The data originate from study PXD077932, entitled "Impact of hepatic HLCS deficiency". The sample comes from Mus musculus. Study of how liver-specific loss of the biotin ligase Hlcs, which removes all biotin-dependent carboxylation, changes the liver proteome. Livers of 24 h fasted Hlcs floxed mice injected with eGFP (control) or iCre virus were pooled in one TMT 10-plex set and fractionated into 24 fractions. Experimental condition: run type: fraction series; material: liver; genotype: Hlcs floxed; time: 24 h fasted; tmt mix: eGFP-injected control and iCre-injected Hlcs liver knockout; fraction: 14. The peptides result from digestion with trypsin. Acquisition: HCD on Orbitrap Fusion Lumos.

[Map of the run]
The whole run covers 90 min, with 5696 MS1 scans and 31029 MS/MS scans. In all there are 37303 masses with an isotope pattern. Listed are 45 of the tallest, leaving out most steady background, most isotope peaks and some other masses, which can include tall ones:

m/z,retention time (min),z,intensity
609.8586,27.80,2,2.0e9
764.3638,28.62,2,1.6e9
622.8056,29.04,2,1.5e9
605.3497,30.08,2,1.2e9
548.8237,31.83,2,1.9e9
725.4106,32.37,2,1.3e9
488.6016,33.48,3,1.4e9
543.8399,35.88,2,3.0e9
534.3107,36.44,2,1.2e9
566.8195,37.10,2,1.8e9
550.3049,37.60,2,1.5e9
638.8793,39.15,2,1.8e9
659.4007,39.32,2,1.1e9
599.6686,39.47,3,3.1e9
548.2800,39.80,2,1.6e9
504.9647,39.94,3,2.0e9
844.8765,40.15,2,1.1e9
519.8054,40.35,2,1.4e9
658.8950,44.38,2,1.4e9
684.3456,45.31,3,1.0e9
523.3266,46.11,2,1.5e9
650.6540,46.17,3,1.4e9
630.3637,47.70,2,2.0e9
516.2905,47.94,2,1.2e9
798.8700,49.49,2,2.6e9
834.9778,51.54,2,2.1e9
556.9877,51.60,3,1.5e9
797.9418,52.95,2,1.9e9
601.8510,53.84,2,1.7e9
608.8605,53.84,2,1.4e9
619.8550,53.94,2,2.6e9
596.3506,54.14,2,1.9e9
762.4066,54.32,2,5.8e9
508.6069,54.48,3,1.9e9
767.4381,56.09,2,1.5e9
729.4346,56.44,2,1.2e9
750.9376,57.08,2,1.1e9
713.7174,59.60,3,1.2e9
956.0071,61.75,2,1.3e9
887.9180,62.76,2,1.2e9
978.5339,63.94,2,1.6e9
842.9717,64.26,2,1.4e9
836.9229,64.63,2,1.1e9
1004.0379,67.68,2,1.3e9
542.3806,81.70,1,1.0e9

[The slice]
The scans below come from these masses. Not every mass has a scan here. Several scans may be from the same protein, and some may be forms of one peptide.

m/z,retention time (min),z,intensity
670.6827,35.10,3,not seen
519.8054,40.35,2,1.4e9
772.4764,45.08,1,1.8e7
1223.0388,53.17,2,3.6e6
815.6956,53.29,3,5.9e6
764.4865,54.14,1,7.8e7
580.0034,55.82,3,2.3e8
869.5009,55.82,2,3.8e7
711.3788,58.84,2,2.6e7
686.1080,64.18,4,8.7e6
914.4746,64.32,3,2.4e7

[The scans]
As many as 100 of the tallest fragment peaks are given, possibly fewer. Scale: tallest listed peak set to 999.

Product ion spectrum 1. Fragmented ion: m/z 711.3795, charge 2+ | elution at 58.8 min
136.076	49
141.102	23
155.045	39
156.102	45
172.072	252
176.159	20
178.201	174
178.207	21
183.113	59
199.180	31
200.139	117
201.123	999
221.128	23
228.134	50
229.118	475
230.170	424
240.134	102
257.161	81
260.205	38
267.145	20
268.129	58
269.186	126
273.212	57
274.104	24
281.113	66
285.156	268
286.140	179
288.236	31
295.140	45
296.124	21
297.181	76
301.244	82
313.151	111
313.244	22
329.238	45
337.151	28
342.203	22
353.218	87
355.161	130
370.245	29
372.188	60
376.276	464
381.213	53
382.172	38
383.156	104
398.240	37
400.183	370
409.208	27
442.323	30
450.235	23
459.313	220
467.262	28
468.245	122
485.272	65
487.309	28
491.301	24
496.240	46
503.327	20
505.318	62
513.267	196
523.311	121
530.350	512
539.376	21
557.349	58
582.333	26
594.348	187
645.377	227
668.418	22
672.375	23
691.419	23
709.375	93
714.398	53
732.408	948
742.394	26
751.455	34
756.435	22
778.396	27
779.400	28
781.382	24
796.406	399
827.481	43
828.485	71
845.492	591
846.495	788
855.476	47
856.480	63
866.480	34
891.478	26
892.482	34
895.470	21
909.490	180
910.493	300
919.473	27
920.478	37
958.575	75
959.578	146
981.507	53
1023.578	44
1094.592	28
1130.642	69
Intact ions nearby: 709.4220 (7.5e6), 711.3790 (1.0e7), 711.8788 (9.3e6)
Interpretation: DIGNIISDAM[Oxidation]K[TMT6plex], 99%
From: 60 kDa heat shock protein, mitochondrial (Hspd1, P63038)
What each peak is: y1 at 376.276 | y2 at 523.311 | y3 at 594.348 | y4 at 709.375 | y5 at 796.406 | y6 at 909.490 | b2 at 229.118 | b3 at 286.140 | b4 at 400.183 | b5 at 513.267 | y2-CH4SO at 459.313 | y3-CH4SO at 530.350 | y4-CH4SO at 645.377 | y5-CH4SO at 732.408 | y5-H2O at 778.396 | y6-CH4SO at 845.492 | y6-H2O at 891.478 | y7-CH4SO at 958.575 | b3-H2O at 268.129 | b4-H2O at 382.172 | b4-NH3 at 383.156 | b5-NH3 at 496.240 | a2 at 201.123 | a4 at 372.188 | a5 at 485.272 | int. SDA at 274.104 | int. IGN at 285.156 | int. IGNI at 398.240 | intact tag at 230.170

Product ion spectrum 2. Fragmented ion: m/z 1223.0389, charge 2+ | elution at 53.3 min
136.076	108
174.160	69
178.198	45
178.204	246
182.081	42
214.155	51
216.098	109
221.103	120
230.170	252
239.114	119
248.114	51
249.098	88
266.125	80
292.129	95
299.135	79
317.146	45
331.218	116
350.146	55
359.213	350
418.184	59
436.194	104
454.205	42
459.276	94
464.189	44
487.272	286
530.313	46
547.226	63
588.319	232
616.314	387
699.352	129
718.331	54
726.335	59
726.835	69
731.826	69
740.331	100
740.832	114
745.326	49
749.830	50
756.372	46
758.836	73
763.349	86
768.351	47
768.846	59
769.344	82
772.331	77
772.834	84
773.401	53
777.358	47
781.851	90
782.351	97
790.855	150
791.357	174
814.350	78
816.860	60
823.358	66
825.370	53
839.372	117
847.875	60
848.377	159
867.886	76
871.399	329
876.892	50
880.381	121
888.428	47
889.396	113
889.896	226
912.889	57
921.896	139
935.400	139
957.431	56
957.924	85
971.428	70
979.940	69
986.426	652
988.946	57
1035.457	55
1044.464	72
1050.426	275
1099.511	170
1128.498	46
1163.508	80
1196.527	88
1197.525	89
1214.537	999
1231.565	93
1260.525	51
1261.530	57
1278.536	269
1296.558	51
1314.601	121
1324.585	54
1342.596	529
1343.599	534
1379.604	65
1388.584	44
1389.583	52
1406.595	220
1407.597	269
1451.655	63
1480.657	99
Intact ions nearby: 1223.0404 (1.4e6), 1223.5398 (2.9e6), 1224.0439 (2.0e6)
Interpretation: [TMT6plex]-EQEM[Oxidation]GDDLDQHTNTYQIY, 99%
From: Glycine N-acyltransferase-like protein (Gm4952, Q5FW57)
What each peak is: y1 at 182.081 | b1 at 359.213 | b2 at 487.272 | b3 at 616.314 | b4 at 763.349 | b6 at 935.400 | b7 at 1050.426 | b8 at 1163.508 | b9 at 1278.536 | b10 at 1406.595 | b11++ at 772.331 | b4-CH4SO at 699.352 | b5-CH4SO at 756.372 | b6-CH4SO at 871.399 | b7-CH4SO at 986.426 | b8-CH4SO at 1099.511 | b9-H2O at 1260.525 | b10-CH4SO at 1342.596 | b10-H2O at 1388.584 | a1 at 331.218 | a2 at 459.276 | a3 at 588.319 | prec-NH3++ at 1214.537 | int. TNT-H2O at 299.135 | int. TNT at 317.146 | int. HTNT at 454.205 | Imm-Y at 136.076 | intact tag at 230.170 | b11++ 13C at 772.834 | b9-H2O 13C at 1261.530 | b10-CH4SO 13C at 1343.599 | b10-H2O 13C at 1389.583 | b10 13C at 1407.597

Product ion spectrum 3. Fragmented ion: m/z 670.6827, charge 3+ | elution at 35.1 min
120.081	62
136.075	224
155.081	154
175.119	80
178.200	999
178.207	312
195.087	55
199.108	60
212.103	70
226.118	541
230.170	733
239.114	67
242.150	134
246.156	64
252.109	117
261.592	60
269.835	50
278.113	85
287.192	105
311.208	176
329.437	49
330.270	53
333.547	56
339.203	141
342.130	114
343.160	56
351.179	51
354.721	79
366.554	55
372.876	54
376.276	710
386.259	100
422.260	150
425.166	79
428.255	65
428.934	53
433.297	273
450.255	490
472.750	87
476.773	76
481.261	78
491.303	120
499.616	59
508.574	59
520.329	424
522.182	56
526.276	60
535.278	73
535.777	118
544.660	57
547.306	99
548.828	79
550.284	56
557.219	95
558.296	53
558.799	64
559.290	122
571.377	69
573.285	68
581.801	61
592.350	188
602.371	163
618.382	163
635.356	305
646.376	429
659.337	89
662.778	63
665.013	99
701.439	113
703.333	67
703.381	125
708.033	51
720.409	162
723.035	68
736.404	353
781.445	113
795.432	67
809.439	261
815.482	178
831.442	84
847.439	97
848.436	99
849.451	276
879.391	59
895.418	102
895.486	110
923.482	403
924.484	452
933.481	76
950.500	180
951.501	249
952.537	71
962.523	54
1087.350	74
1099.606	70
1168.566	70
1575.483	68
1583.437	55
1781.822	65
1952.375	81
Interpretation: [TMT6plex]-GYPVYNHTEQTN[Deamidated]K[TMT6plex], 99%
From: Glycine N-acyltransferase-like protein (Gm4952, Q5FW57)
What each peak is: y1 at 376.276 | y2 at 491.303 | y2++ at 246.156 | y3 at 592.350 | y4 at 720.409 | y5 at 849.451 | y6 at 950.500 | b1 at 287.192 | b2 at 450.255 | b3 at 547.306 | b4 at 646.376 | b5 at 809.439 | b6 at 923.482 | y4-NH3 at 703.381 | y5-H2O at 831.442 | y6-NH3 at 933.481 | y7-H2O++ at 535.278 | a2 at 422.260 | a4 at 618.382 | a5 at 781.445 | a6 at 895.486 | prec-NH3+++ at 665.013 | Imm-Y at 136.075 | intact tag at 230.170 | b6 13C at 924.484

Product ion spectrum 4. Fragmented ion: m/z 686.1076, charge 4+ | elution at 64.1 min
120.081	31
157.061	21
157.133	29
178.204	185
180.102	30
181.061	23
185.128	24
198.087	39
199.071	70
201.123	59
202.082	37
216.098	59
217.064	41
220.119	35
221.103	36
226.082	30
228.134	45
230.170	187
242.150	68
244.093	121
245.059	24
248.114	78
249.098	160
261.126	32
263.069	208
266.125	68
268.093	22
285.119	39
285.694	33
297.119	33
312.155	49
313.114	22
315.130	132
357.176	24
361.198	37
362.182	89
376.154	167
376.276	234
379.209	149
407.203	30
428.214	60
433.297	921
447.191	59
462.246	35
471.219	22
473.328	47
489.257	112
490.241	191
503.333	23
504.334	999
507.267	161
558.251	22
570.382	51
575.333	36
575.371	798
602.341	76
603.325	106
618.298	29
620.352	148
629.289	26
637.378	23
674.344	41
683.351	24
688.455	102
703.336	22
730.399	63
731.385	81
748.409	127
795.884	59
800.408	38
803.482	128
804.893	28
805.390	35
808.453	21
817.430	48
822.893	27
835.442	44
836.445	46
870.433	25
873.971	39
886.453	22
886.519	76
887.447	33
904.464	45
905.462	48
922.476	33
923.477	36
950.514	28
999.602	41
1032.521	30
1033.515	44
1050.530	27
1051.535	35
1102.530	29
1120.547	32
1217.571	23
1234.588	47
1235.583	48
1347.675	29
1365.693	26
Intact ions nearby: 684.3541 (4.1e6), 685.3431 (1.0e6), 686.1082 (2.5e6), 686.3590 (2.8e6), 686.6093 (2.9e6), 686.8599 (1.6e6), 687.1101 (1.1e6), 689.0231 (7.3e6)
Interpretation: QHLQIQSSQSNLNEAIM[Oxidation]DLAAGK[TMT6plex], 99%
From: Glycine N-acyltransferase-like protein (Gm4952, Q5FW57)
What each peak is: y1 at 376.276 | y2 at 433.297 | y3 at 504.334 | y4 at 575.371 | y5 at 688.455 | y6 at 803.482 | y7 at 950.514 | b2 at 266.125 | b3 at 379.209 | b4 at 507.267 | b5 at 620.352 | b6 at 748.409 | b7 at 835.442 | b8 at 922.476 | b9 at 1050.530 | y7-CH4SO at 886.519 | y8-CH4SO at 999.602 | b2-H2O at 248.114 | b2-NH3 at 249.098 | b3-H2O at 361.198 | b3-NH3 at 362.182 | b4-H2O at 489.257 | b4-NH3 at 490.241 | b5-H2O at 602.341 | b5-NH3 at 603.325 | b6-H2O at 730.399 | b6-NH3 at 731.385 | b7-H2O at 817.430 | b8-H2O at 904.464 | b9-H2O at 1032.521 | b9-NH3 at 1033.515 | b10-NH3 at 1120.547 | b11-NH3 at 1234.588 | b12-NH3 at 1347.675 | b14-NH3++ at 795.884 | b16-H2O++ at 887.447 | int. AI-CO at 157.133 | int. AI at 185.128 | int. QS-H2O at 198.087 | int. SN at 202.082 | int. QS at 216.098 | int. NE-H2O at 226.082 | int. NL at 228.134 | int. LQ at 242.150 | int. NE at 244.093 | int. IM[Oxidation] at 261.126 | int. M[Oxidation]D at 263.069 | int. NEA-H2O at 297.119 | int. NEA at 315.130 | int. LNE at 357.176 | int. IM[Oxidation]D at 376.154 | int. LNEA at 428.214 | int. AIM[Oxidation]D at 447.191 | int. NLNE at 471.219 | intact tag at 230.170 | b7 13C at 836.445 | b8-H2O 13C at 905.462 | b8 13C at 923.477 | b9 13C at 1051.535 | b11-NH3 13C at 1235.583

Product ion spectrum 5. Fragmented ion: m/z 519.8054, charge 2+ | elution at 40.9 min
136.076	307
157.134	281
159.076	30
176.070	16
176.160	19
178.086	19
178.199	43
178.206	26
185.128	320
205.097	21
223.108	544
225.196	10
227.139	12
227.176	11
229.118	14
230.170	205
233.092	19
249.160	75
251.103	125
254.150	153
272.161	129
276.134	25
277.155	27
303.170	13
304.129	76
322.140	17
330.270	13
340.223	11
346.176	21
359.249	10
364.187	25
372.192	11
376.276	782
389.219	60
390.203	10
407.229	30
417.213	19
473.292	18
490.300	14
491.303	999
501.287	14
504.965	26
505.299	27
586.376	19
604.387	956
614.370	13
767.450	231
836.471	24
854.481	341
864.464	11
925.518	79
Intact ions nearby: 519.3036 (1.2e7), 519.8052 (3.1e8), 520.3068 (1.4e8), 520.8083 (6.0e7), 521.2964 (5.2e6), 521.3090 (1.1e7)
Interpretation: none found

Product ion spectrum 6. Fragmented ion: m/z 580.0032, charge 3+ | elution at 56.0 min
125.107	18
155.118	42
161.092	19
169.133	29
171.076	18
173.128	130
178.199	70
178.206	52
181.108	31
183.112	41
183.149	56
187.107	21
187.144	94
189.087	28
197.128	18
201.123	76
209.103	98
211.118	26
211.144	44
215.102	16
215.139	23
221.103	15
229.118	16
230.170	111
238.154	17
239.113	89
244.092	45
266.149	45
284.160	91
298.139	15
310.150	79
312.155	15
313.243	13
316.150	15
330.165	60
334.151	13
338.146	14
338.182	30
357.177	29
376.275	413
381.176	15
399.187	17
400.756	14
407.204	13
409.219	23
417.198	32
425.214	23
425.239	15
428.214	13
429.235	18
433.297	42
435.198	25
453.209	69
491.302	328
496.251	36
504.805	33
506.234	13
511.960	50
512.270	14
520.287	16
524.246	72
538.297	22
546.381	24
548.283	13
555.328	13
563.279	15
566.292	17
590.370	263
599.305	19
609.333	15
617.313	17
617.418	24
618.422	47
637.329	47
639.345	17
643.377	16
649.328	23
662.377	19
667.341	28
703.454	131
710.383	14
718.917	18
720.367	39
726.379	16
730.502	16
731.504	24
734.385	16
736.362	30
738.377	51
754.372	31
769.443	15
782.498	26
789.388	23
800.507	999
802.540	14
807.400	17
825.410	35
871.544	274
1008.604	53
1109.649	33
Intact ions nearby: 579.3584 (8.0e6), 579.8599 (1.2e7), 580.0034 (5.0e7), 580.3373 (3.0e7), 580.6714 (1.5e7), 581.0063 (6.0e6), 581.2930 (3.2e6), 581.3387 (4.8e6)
Interpretation: LSTLDVTHAPLVDK[TMT6plex], 99%
From: Glycine N-acyltransferase-like protein (Gm4952, Q5FW57)
What each peak is: y1 at 376.275 | y2 at 491.302 | y3 at 590.370 | y4 at 703.454 | y5 at 800.507 | y5++ at 400.756 | y6 at 871.544 | y7 at 1008.604 | y7++ at 504.805 | y8 at 1109.649 | y8++ at 555.328 | y10++ at 662.377 | y11++ at 718.917 | y12++ at 769.443 | b2 at 201.123 | y5-H2O at 782.498 | b2-H2O at 183.112 | b3-H2O at 284.160 | b5-H2O at 512.270 | a2 at 173.128 | int. ST-CO at 161.092 | int. ST-H2O at 171.076 | int. HA-CO at 181.108 | int. PL-CO at 183.149 | int. DV-CO at 187.107 | int. TL-CO at 187.144 | int. ST at 189.087 | int. TL-H2O at 197.128 | int. HA at 209.103 | int. TH-CO at 211.118 | int. PL at 211.144 | int. DV at 215.102 | int. TL at 215.139 | int. TH-H2O at 221.103 | int. LD at 229.118 | int. TH at 239.113 | int. DVT-H2O at 298.139 | int. THA at 310.150 | int. TLD-H2O at 312.155 | int. DVT at 316.150 | int. TLD at 330.165 | int. VTH at 338.182 | int. THAP at 407.204 | int. VTHA at 409.219 | int. STLD at 417.198 | int. PLVD at 425.239 | int. TLDV at 429.235 | int. DVTH at 453.209 | intact tag at 230.170

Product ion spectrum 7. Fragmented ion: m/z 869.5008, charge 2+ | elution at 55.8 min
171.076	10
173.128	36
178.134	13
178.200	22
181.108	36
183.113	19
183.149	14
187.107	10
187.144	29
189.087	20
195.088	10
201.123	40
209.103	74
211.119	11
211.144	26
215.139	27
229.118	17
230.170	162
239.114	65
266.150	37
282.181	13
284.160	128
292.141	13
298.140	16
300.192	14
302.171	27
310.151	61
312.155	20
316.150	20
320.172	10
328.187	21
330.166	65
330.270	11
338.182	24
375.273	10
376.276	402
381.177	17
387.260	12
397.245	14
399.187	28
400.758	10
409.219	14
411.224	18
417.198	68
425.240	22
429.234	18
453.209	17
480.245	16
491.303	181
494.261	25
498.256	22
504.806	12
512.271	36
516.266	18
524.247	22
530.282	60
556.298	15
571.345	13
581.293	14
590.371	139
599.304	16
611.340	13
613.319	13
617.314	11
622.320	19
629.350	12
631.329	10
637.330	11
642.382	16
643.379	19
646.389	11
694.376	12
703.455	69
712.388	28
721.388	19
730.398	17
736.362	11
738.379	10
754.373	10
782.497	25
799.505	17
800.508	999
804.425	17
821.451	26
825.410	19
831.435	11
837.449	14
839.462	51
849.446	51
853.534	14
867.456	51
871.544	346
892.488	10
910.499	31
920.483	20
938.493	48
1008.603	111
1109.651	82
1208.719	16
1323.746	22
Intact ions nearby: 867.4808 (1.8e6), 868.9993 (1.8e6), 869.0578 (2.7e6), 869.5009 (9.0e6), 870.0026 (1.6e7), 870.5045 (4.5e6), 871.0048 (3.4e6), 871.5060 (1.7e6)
Same neutral mass as scan 6, in a different charge state and at about the same time. Shared peaks include scan 6's y2, y3, y4, y5, y6, y7, y7++ and y8.
Interpretation: LSTLDVTHAPLVDK[TMT6plex], 99%
From: Glycine N-acyltransferase-like protein (Gm4952, Q5FW57)
What each peak is: y1 at 376.276 | y2 at 491.303 | y3 at 590.371 | y4 at 703.455 | y5 at 800.508 | y6 at 871.544 | y7 at 1008.603 | y7++ at 504.806 | y8 at 1109.651 | y9 at 1208.719 | y10 at 1323.746 | b2 at 201.123 | b3 at 302.171 | b5 at 530.282 | b6 at 629.350 | b7 at 730.398 | b8 at 867.456 | b9 at 938.493 | y5-H2O at 782.497 | y6-H2O at 853.534 | b2-H2O at 183.113 | b3-H2O at 284.160 | b4-H2O at 397.245 | b5-H2O at 512.271 | b6-H2O at 611.340 | b7-H2O at 712.388 | b8-H2O at 849.446 | b9-H2O at 920.483 | a2 at 173.128 | a8 at 839.462 | a9 at 910.499 | int. ST-H2O at 171.076 | int. HA-CO at 181.108 | int. PL-CO at 183.149 | int. TL-CO at 187.144 | int. ST at 189.087 | int. HA at 209.103 | int. TH-CO at 211.119 | int. PL at 211.144 | int. TL at 215.139 | int. LD at 229.118 | int. TH at 239.114 | int. APL at 282.181 | int. THA-H2O at 292.141 | int. DVT-H2O at 298.140 | int. THA at 310.151 | int. TLD-H2O at 312.155 | int. DVT at 316.150 | int. VTH-H2O at 320.172 | int. LDV at 328.187 | int. TLD at 330.166 | int. VTH at 338.182 | int. VTHA at 409.219 | int. STLD at 417.198 | int. PLVD at 425.240 | int. TLDV at 429.234 | int. DVTH at 453.209 | intact tag at 230.170

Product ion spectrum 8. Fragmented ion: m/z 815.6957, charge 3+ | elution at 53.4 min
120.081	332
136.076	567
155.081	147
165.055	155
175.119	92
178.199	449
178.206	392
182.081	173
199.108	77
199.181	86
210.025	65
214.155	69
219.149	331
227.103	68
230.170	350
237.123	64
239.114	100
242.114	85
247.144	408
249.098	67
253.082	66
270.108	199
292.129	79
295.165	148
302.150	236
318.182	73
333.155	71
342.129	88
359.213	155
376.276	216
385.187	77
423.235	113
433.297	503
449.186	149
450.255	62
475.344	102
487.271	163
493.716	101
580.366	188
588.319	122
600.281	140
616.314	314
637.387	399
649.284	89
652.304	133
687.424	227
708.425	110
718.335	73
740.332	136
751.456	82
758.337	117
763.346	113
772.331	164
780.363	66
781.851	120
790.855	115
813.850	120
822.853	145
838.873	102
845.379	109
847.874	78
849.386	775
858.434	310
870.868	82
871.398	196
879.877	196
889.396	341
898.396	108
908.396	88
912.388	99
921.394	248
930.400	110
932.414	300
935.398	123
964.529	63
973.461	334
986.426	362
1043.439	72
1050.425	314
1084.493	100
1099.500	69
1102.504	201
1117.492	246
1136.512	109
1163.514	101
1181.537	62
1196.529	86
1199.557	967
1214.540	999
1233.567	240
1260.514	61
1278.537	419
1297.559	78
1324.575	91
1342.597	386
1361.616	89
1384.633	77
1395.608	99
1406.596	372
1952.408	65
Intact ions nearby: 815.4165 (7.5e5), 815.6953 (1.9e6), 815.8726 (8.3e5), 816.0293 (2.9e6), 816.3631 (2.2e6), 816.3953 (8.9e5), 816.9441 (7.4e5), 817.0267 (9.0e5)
The same neutral mass as scan 2, at another charge and at about the same time. Shared peaks include that scan's b4, b6, b7, b8, b9, b10, b11++ and y1.
Interpretation: [TMT6plex]-EQEM[Oxidation]GDDLDQHTNTYQIY, 99%
From: Glycine N-acyltransferase-like protein (Gm4952, Q5FW57)
What each peak is: y1 at 182.081 | y2 at 295.165 | b1 at 359.213 | b2 at 487.271 | b3 at 616.314 | b4 at 763.346 | b6 at 935.398 | b7 at 1050.425 | b8 at 1163.514 | b9 at 1278.537 | b10 at 1406.596 | b11++ at 772.331 | b12++ at 822.853 | b13++ at 879.877 | b14++ at 930.400 | b6-CH4SO at 871.398 | b7-CH4SO at 986.426 | b9-CH4SO at 1214.540 | b10-CH4SO at 1342.597 | b12-H2O++ at 813.850 | b13-H2O++ at 870.868 | b14-H2O++ at 921.394 | a3 at 588.319 | Imm-Y at 136.076 | intact tag at 230.170

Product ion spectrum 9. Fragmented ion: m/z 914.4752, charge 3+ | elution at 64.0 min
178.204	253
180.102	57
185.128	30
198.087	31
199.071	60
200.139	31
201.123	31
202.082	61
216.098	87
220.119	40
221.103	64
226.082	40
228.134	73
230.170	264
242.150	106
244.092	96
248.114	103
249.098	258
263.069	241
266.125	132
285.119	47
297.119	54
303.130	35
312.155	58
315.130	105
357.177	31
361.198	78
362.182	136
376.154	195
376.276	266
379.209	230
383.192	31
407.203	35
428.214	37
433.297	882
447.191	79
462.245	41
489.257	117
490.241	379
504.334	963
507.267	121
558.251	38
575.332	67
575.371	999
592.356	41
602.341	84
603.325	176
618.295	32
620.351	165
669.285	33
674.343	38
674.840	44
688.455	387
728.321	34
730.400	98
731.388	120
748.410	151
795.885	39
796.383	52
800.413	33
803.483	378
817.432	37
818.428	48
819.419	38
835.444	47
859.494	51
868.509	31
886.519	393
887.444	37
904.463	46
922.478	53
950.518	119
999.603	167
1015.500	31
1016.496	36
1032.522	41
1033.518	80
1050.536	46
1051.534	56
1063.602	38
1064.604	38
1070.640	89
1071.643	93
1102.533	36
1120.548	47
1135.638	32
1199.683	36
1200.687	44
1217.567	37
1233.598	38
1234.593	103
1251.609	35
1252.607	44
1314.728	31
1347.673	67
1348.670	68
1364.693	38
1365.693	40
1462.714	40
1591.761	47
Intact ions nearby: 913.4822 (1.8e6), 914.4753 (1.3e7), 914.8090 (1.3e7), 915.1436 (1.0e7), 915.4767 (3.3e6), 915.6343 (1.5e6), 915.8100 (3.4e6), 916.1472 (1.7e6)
Same neutral mass as scan 4, in a different charge state and at about the same time. Recurring here: scan 4's b9, y1, y2, y3, y4, y5, y6 and y7.
Interpretation: QHLQIQSSQSNLNEAIM[Oxidation]DLAAGK[TMT6plex], 99%
From: Glycine N-acyltransferase-like protein (Gm4952, Q5FW57)
What each peak is: y1 at 376.276 | y2 at 433.297 | y3 at 504.334 | y4 at 575.371 | y5 at 688.455 | y6 at 803.483 | y7 at 950.518 | y8 at 1063.602 | b2 at 266.125 | b3 at 379.209 | b4 at 507.267 | b5 at 620.351 | b6 at 748.410 | b7 at 835.444 | b8 at 922.478 | b9 at 1050.536 | b11 at 1251.609 | b12 at 1364.693 | y7-CH4SO at 886.519 | y8-CH4SO at 999.603 | y9-CH4SO at 1070.640 | y10-CH4SO at 1199.683 | b2-H2O at 248.114 | b2-NH3 at 249.098 | b3-H2O at 361.198 | b3-NH3 at 362.182 | b4-H2O at 489.257 | b4-NH3 at 490.241 | b5-H2O at 602.341 | b5-NH3 at 603.325 | b6-H2O at 730.400 | b6-NH3 at 731.388 | b7-H2O at 817.432 | b8-H2O at 904.463 | b9-H2O at 1032.522 | b10-NH3 at 1120.548 | b11-H2O at 1233.598 | b12-NH3 at 1347.673 | b14-NH3++ at 795.885 | b16-H2O++ at 887.444 | a5 at 592.356 | int. AI at 185.128 | int. QS-H2O at 198.087 | int. NL-CO at 200.139 | int. SN at 202.082 | int. QS at 216.098 | int. NE-H2O at 226.082 | int. NL at 228.134 | int. LQ at 242.150 | int. NE at 244.092 | int. M[Oxidation]D at 263.069 | int. QSS-H2O at 285.119 | int. NEA-H2O at 297.119 | int. QSS at 303.130 | int. NEA at 315.130 | int. LNE at 357.177 | int. IM[Oxidation]D at 376.154 | int. LNEA at 428.214 | int. AIM[Oxidation]D at 447.191 | intact tag at 230.170 | b14-NH3++ 13C at 796.383 | b9 13C at 1051.534 | y8 13C at 1064.604 | y9-CH4SO 13C at 1071.643 | y10-CH4SO 13C at 1200.687 | b11 13C at 1252.607 | b12-NH3 13C at 1348.670 | b12 13C at 1365.693

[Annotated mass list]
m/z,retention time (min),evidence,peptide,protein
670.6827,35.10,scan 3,[TMT6plex]-GYPVYNHTEQTN[Deamidated]K[TMT6plex],Gm4952
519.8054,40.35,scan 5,unassigned,-
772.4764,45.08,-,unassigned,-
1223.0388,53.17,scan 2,[TMT6plex]-EQEM[Oxidation]GDDLDQHTNTYQIY,Gm4952
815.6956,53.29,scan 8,[TMT6plex]-EQEM[Oxidation]GDDLDQHTNTYQIY,Gm4952
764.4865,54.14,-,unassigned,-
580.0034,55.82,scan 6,LSTLDVTHAPLVDK[TMT6plex],Gm4952
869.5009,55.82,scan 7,LSTLDVTHAPLVDK[TMT6plex],Gm4952
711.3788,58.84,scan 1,DIGNIISDAM[Oxidation]K[TMT6plex],Hspd1
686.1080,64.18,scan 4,QHLQIQSSQSNLNEAIM[Oxidation]DLAAGK[TMT6plex],Gm4952
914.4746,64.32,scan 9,QHLQIQSSQSNLNEAIM[Oxidation]DLAAGK[TMT6plex],Gm4952

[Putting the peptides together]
- Scans 2, 3, 4, 6, 7, 8 and 9: 4 peptides of Glycine N-acyltransferase-like protein (Gm4952, Q5FW57). These scans cover residues 61-78, 99-121, 170-183 and 258-270 of its 296 residues.